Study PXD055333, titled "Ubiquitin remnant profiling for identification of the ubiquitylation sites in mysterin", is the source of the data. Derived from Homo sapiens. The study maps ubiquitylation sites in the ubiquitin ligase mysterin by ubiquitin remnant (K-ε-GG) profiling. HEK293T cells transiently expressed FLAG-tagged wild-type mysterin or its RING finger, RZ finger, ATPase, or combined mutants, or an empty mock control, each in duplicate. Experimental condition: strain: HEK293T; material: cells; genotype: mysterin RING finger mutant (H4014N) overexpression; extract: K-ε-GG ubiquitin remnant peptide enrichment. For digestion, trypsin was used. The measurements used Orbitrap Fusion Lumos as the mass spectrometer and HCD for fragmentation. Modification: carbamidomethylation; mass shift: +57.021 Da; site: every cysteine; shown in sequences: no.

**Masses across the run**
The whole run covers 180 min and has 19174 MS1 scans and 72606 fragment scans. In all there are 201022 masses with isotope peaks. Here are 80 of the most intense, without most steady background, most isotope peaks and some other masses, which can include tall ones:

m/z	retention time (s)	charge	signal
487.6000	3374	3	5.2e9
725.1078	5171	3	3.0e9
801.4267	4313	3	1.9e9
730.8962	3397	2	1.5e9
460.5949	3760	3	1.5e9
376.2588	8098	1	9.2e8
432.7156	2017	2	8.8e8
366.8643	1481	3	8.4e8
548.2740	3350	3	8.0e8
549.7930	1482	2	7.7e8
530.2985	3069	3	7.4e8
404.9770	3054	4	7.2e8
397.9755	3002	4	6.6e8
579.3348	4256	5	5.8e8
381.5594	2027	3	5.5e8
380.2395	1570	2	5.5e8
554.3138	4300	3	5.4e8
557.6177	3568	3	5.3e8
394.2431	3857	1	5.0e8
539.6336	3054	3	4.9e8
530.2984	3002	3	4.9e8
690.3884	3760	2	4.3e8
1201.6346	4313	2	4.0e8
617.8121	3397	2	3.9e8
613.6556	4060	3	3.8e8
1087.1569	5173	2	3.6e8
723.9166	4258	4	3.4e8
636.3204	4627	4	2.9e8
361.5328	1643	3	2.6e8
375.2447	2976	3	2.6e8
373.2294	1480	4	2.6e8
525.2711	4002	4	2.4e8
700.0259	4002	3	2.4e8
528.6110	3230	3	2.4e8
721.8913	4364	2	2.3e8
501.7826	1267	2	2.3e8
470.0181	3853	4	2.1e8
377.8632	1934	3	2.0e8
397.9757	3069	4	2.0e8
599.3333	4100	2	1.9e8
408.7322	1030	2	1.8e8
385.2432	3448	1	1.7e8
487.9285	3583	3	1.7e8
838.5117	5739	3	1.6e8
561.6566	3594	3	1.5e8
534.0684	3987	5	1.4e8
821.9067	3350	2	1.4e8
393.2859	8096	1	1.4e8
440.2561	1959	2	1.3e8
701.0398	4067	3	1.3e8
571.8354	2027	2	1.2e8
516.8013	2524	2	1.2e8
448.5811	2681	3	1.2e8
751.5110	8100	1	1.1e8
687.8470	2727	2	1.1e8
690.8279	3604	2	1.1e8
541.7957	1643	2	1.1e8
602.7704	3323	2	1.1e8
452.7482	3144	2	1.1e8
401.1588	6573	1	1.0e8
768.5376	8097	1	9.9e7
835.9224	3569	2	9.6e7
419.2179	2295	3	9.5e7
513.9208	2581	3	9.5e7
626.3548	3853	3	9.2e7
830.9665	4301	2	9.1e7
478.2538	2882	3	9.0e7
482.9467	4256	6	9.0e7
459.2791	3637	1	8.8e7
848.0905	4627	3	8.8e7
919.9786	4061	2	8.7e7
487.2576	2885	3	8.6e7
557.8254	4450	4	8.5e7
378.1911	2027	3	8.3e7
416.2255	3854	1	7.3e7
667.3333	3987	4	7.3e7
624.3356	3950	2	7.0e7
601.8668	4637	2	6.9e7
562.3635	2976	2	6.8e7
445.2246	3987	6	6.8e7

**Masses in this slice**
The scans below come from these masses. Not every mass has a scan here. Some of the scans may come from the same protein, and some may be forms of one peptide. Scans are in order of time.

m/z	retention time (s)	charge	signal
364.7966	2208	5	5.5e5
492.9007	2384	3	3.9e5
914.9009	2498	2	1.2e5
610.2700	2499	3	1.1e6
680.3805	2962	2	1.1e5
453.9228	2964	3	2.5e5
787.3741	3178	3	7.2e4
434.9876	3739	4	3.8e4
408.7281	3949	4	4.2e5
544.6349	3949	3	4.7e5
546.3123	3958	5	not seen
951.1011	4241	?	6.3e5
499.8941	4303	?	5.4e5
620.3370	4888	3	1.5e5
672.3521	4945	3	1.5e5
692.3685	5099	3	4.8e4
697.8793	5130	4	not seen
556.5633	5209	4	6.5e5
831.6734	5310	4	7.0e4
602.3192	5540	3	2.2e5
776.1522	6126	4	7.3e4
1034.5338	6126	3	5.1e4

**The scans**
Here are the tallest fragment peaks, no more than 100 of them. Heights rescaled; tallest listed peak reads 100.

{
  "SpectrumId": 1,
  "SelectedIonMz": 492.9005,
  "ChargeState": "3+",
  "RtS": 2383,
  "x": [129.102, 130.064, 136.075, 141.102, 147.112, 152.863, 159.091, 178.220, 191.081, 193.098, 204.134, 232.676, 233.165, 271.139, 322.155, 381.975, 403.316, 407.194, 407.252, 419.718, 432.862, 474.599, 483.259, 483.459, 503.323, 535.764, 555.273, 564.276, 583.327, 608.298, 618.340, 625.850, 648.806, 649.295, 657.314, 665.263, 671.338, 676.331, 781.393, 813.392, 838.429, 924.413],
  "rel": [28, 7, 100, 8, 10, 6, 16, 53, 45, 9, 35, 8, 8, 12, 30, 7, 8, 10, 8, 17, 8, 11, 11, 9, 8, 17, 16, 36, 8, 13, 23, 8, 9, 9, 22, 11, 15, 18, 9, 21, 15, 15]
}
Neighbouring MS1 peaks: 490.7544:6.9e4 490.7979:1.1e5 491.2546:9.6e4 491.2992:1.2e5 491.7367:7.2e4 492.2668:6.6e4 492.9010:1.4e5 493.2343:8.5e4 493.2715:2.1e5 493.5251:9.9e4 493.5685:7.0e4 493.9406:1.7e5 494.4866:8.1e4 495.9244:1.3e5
Proposed sequence: KKHVCCDCK[+114.0429]K
Posterior probability: 80%
Alternative assignments: nothing close
Labelled peaks:
ion	m/z
y1	147.112
b2++	129.102
b6	813.392
b6++	407.194

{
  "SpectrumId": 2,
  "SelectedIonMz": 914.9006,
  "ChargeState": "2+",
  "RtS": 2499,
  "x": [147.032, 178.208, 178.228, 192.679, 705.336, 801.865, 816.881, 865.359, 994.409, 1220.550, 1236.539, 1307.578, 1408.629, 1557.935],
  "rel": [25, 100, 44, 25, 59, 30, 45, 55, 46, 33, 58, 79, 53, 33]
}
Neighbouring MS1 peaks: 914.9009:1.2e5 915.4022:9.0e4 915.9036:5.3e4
Proposed sequence: GSFETAK[+114.0429]ECGQMQNK
Posterior probability: 90%
Alternative assignments: nothing close
Labelled peaks:
ion	m/z
y6	705.336
y7	865.359
y8	994.409
y9	1236.539
y10	1307.578
y11	1408.629

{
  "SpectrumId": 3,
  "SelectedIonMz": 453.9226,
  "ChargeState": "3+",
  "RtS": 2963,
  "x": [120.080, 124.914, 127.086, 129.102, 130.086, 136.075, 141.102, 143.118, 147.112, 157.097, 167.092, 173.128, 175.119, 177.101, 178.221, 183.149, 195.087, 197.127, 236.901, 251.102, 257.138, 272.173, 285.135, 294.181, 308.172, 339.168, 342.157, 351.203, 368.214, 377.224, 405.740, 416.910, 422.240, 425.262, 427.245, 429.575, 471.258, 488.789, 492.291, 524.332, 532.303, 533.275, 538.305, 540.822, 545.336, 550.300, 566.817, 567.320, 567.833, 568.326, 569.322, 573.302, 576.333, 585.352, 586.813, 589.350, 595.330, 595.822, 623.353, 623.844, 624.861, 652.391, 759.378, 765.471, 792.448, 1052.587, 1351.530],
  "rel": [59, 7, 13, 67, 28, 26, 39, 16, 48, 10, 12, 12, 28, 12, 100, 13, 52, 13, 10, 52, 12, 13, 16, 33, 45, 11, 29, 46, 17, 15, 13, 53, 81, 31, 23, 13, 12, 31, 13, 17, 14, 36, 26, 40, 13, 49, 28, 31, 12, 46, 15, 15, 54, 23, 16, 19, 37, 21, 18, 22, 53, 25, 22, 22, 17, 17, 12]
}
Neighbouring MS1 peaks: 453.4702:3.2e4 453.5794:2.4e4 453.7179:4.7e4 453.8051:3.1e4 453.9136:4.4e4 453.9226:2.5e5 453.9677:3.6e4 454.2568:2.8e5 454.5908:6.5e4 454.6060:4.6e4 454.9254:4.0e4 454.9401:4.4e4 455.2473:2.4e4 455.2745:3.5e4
Proposed sequence: LGHFLK[+114.0429]QAGFK
Posterior probability: 99%
Alternative assignments: nothing close
Labelled peaks:
ion	m/z
y1	147.112
y2	294.181
y3	351.203
y4	422.240
y5	550.300
y6	792.448
y8	1052.587
y9++	595.330
y10++	623.844
b3	308.172
b5	568.326
b6++	405.740
y1-H2O	129.102
y1-NH3	130.086
y5-NH3	533.275
y9-NH3++	586.813
a2	143.118
GHF internal	342.157
Imm-F	120.080

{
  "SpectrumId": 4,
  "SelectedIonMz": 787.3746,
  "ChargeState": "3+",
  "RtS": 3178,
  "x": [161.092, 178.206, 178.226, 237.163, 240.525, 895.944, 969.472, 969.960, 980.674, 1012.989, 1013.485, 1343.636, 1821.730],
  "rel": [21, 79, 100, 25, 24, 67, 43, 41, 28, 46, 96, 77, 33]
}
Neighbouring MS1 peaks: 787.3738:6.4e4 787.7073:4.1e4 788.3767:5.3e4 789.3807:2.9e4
Proposed sequence: STFSFSMTKPSEK[+114.0429]ESEQPAK
Posterior probability: 35%
Alternative assignments: STFSFSMTKPSEKESEQPAK[+114.0429] - 20%
The doubt is over which residue is modified.
Labelled peaks (top candidate):
ion	m/z
y11	1343.636
y15++	895.944
y16++	969.472
y17++	1012.989
y8-NH3	1013.485
a2	161.092

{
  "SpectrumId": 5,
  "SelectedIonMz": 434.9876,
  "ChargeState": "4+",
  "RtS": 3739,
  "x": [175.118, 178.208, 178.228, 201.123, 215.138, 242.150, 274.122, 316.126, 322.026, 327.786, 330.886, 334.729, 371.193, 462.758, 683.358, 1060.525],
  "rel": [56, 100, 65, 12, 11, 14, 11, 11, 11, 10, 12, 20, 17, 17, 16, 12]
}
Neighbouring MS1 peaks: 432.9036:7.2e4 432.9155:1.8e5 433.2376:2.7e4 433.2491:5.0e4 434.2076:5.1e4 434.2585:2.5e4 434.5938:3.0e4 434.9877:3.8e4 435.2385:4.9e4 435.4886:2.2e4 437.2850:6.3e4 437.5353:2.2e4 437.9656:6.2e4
Proposed sequence: LQELTDLLQEK[+114.0429]HR
Posterior probability: 90%
Alternative assignments: nothing close
Labelled peaks:
ion	m/z
y1	175.118
y4	683.358
y6++	462.758
b2	242.150
b3	371.193

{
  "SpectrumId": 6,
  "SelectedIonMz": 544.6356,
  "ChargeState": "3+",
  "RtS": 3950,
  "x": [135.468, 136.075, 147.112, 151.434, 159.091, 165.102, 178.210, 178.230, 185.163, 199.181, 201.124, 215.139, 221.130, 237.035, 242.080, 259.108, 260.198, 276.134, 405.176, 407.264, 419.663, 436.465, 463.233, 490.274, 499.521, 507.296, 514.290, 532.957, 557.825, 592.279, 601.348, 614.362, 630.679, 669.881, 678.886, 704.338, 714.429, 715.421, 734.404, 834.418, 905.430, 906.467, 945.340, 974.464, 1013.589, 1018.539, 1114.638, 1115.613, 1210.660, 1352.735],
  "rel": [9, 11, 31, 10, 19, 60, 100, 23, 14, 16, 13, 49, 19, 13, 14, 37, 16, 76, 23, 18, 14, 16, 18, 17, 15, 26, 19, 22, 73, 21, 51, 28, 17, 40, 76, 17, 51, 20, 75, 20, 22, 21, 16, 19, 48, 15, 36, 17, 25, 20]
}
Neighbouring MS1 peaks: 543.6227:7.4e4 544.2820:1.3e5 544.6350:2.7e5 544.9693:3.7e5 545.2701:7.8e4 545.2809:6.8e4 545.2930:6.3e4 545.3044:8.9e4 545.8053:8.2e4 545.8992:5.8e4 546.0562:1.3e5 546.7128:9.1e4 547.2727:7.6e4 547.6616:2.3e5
Proposed sequence: FQEITGK[+114.0429]LGHFLK
Posterior probability: 99%
Alternative assignments: nothing close
Labelled peaks:
ion	m/z
y1	147.112
y2	260.198
y3	407.264
y5	601.348
y6	714.429
y8	1013.589
y8++	507.296
y9	1114.638
y9++	557.825
y10++	614.362
y11++	678.886
b2	276.134
b3	405.176
y11-H2O++	669.881
b2-NH3	259.108
IT internal	215.139

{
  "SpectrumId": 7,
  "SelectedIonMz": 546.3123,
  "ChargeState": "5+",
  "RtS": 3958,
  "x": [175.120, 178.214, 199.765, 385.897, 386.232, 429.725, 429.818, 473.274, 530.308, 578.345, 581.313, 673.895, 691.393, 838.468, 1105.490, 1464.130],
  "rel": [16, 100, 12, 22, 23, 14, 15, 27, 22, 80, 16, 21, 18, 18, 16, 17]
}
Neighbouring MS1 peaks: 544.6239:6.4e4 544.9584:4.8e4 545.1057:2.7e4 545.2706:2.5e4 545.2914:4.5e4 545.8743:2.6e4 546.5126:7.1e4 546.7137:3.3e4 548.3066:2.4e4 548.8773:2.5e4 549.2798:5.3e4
Proposed sequence: APIPQKQEILVEPEPLFGAPK[+114.0429]RR
Posterior probability: 60%
Alternative assignments: nothing close
Labelled peaks:
ion	m/z
y1	175.120
y7++	473.274
y9++	578.345
y9+++	385.897
y11++	691.393
b12++	673.895
y9+++ iso1	386.232

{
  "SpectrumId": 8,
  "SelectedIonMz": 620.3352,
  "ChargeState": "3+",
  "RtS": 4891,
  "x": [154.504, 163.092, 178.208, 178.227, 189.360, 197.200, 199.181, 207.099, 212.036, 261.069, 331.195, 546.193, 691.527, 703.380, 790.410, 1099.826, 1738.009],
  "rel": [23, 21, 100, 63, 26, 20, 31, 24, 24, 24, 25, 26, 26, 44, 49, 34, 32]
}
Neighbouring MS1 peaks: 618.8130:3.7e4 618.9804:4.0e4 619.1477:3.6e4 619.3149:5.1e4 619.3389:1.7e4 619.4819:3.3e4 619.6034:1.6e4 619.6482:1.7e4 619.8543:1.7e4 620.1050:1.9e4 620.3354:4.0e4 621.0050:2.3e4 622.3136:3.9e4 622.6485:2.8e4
Proposed sequence: EGSVLDILK[+114.0429]SPGFASPK
Posterior probability: 60%
Alternative assignments: nothing close
Labelled peaks:
ion	m/z
y3	331.195
y7	703.380
y8	790.410

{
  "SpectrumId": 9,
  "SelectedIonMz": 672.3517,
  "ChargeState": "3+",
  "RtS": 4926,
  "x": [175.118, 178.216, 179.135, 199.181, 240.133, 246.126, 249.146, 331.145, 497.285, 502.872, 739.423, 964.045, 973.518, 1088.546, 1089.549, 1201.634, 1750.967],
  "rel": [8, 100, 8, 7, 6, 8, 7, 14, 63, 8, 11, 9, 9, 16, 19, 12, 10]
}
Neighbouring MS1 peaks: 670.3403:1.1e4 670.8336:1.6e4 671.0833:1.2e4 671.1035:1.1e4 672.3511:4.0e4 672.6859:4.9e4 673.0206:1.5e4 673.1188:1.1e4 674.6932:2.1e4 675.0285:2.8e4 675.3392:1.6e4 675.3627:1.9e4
Proposed sequence: GLCLLEQIDSFK[+114.0429]PPQR
Posterior probability: 90%
Alternative assignments: nothing close
Labelled peaks:
ion	m/z
y1	175.118
y4	497.285
y4++	249.146
y5	739.423
y7	973.518
y8	1088.546
y9	1201.634
b3	331.145
y8 iso1	1089.549

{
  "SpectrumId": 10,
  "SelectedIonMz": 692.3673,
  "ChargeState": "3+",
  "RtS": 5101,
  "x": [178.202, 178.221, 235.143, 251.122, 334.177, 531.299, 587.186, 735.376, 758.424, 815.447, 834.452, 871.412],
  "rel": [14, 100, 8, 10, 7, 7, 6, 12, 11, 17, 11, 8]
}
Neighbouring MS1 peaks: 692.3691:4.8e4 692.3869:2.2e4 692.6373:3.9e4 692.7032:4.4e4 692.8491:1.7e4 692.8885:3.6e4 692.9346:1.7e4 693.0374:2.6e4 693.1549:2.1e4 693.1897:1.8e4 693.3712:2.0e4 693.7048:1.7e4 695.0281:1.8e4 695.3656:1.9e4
Proposed sequence: STLMGHMLYLLGNINK[+114.0429]R
Posterior probability: 90%
Alternative assignments: nothing close
Labelled peaks:
ion	m/z
y3	531.299
y5	758.424
y6	815.447
b8	871.412

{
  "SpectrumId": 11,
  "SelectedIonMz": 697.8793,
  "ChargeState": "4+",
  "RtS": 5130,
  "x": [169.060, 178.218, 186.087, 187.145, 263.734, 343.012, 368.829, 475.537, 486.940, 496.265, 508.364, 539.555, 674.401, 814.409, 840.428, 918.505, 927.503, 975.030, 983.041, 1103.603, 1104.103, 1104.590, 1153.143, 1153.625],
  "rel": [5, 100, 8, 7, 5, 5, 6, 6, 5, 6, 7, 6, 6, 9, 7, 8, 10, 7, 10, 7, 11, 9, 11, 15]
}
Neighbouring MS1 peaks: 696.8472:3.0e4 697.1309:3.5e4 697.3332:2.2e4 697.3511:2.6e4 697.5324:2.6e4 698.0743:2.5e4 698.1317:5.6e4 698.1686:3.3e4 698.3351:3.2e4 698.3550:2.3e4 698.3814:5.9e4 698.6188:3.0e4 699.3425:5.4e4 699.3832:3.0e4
Proposed sequence: GQNALVELQTQRPIALELYK[+114.0429]DFK
Posterior probability: 85%
Alternative assignments: nothing close
Labelled peaks:
ion	m/z
y5	814.409
y6	927.503
y14++	918.505
y17++	1103.603
y18++	1153.143
b2	186.087
b2-NH3	169.060
y17++ iso1	1104.103

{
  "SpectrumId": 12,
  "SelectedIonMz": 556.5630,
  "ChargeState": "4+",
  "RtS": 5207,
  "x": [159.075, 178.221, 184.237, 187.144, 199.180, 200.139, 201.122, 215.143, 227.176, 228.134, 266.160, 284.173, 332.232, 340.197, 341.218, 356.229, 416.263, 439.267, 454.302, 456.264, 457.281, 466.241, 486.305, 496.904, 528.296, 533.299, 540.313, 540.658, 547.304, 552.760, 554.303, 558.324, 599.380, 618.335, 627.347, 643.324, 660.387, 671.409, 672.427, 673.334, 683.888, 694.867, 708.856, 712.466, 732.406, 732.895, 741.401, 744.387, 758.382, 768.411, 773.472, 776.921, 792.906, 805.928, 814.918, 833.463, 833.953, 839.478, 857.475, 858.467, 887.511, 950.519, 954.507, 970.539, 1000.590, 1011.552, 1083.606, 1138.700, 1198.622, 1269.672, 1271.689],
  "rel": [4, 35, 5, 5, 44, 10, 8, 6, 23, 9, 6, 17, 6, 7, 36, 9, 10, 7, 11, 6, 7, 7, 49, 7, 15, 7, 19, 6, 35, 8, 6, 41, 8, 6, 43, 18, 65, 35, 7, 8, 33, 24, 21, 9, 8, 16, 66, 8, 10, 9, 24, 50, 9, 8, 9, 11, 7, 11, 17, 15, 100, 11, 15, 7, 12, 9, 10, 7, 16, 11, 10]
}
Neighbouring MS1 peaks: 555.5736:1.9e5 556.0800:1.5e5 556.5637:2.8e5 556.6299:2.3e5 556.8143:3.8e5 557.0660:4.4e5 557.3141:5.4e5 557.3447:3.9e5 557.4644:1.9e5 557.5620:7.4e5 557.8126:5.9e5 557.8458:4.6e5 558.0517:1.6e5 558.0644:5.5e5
Proposed sequence: K[+114.0429]LTTLADLFRPPIDLMHK
Posterior probability: 99%
Alternative assignments: nothing close
Labelled peaks:
ion	m/z
y2	284.173
y4	528.296
y5	643.324
y8	950.519
y10++	627.347
y11++	683.888
y11+++	456.264
y12++	741.401
y13++	776.921
y14++	833.463
b2	356.229
b3	457.281
b4	558.324
b5	671.409
b7	857.475
y2-H2O	266.160
y10-H2O++	618.335
y12-NH3++	732.895
y13-NH3++	768.411
b3-H2O	439.267
b4-H2O	540.313

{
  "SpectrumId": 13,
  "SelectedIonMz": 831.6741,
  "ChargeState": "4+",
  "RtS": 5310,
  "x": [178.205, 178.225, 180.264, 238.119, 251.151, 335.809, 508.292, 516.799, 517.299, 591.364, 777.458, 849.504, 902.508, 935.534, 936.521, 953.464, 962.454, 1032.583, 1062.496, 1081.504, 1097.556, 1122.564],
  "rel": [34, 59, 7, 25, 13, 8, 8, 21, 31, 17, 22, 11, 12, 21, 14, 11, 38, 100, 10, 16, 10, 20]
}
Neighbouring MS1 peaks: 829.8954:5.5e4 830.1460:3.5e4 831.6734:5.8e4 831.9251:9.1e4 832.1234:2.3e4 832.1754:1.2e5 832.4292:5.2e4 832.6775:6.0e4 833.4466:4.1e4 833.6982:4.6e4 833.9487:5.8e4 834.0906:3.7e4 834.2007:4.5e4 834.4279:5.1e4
Proposed sequence: K[+114.0429]EEMPATKGGFSFGNVEPASLPSASVFVLGR
Posterior probability: 30%
Alternative assignments: KEEMPATK[+114.0429]GGFSFGNVEPASLPSASVFVLGR - 30%
The doubt is over which residue is modified.
Labelled peaks (top candidate):
ion	m/z
y5	591.364
y7	777.458
y9	935.534
y10	1032.583
y10++	516.799
b17++	962.454
b20-NH3++	1081.504

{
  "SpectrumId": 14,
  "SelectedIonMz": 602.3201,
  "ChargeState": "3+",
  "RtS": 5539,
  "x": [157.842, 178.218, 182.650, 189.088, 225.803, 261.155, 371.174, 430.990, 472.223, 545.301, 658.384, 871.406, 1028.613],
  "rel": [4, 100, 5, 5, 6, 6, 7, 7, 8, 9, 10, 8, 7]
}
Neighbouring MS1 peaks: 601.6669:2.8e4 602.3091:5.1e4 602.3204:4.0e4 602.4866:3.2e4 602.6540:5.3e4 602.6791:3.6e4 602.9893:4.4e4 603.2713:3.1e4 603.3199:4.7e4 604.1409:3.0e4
Relative to scan 10, this peptide measures about 270.14 Da lighter. Shared peaks include that scan's b8. Shifted by that mass: that scan's y3 to 261.155 (y2 here), y6 to 545.301 (y5 here).
Proposed sequence: STLMGHMLYLLGNINK
Posterior probability: 90%
Alternative assignments: nothing close
Labelled peaks:
ion	m/z
y2	261.155
y5	545.301
y6	658.384
b2	189.088
b8	871.406
b5-H2O	472.223

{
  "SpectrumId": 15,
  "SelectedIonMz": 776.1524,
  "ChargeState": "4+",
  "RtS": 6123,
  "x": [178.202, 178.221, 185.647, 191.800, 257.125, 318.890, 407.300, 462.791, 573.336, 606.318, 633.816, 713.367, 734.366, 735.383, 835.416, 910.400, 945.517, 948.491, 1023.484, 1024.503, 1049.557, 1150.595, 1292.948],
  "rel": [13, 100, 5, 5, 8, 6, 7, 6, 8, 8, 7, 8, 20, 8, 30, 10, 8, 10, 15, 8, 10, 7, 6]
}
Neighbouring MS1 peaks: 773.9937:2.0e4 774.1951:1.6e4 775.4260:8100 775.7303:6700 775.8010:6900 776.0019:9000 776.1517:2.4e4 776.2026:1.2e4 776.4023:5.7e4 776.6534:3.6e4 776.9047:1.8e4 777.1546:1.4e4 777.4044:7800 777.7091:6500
Proposed sequence: [+42.0106]-AAHGGSAASSALK[+114.0429]GLIQQFTTITGASESVGK
Posterior probability: 90%
Alternative assignments: nothing close
Labelled peaks:
ion	m/z
y8	734.366
y9	835.416
y10	948.491
y11	1049.557
y12	1150.595
y14++	713.367
b11	910.400
b12	1023.484

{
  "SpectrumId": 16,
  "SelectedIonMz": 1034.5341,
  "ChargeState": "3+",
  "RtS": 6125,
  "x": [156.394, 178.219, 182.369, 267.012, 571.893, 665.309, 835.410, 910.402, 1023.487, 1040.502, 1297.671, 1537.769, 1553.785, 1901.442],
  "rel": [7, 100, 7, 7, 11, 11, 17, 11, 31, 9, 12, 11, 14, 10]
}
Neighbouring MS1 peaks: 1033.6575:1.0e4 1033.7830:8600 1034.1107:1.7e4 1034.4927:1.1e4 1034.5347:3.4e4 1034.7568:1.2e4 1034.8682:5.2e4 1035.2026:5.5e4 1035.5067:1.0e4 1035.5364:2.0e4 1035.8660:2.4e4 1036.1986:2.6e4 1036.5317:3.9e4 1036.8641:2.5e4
Same neutral mass as scan 15, in a different charge state and at about the same time. Shared peaks include scan 15's b11, b12 and y9.
Proposed sequence: [+42.0106]-AAHGGSAASSALK[+114.0429]GLIQQFTTITGASESVGK
Posterior probability: 60%
Alternative assignments: nothing close
Labelled peaks:
ion	m/z
y9	835.410
y13	1297.671
y15	1553.785
b8	665.309
b11	910.402
b12	1023.487

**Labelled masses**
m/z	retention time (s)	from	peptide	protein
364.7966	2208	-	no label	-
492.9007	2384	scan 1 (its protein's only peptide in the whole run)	KKHVCCDCK[+114.0429]K (uncertain)	RNF34, if the peptide is right (rests on one peptide)
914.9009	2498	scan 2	GSFETAK[+114.0429]ECGQMQNK	UBXN7
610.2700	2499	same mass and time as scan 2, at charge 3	GSFETAK[+114.0429]ECGQMQNK	UBXN7
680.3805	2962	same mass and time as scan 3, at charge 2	LGHFLK[+114.0429]QAGFK	HBS1L
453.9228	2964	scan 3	LGHFLK[+114.0429]QAGFK	HBS1L
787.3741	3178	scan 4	STFSFSMTKPSEK[+114.0429]ESEQPAK (only a guess)	NUP153, if the peptide is right
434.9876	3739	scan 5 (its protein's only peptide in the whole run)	LQELTDLLQEK[+114.0429]HR	RNF20 (rests on one peptide)
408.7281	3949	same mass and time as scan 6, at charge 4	FQEITGK[+114.0429]LGHFLK	HBS1L
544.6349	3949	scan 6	FQEITGK[+114.0429]LGHFLK	HBS1L
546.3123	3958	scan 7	APIPQKQEILVEPEPLFGAPK[+114.0429]RR (uncertain)	UBXN7, if the peptide is right
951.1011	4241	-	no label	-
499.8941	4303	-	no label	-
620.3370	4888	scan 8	EGSVLDILK[+114.0429]SPGFASPK (uncertain)	NUP153, if the peptide is right
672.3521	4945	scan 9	GLCLLEQIDSFK[+114.0429]PPQR	HBS1L
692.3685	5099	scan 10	STLMGHMLYLLGNINK[+114.0429]R	HBS1L
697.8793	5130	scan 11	GQNALVELQTQRPIALELYK[+114.0429]DFK	HBS1L
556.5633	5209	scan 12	K[+114.0429]LTTLADLFRPPIDLMHK	UBXN7
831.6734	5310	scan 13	K[+114.0429]EEMPATKGGFSFGNVEPASLPSASVFVLGR (only a guess)	NUP153, if the peptide is right
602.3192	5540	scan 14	STLMGHMLYLLGNINK	HBS1L
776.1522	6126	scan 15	[+42.0106]-AAHGGSAASSALK[+114.0429]GLIQQFTTITGASESVGK	UBXN7
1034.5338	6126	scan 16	[+42.0106]-AAHGGSAASSALK[+114.0429]GLIQQFTTITGASESVGK (uncertain)	UBXN7, if the peptide is right

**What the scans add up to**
- Scans 2, 12 and 15: 3 peptides of UBX domain-containing protein 7 (UBXN7, O94888). These scans cover residues 2-32 and 134-166 of its 489 residues. Scans 7 and 16 may belong here too.
- Scans 3, 6, 9, 10, 11 and 14: 6 peptides of HBS1-like protein (HBS1L, Q9Y450). These scans cover residues 274-290, 418-435, 467-482 and 638-660 of its 684 residues.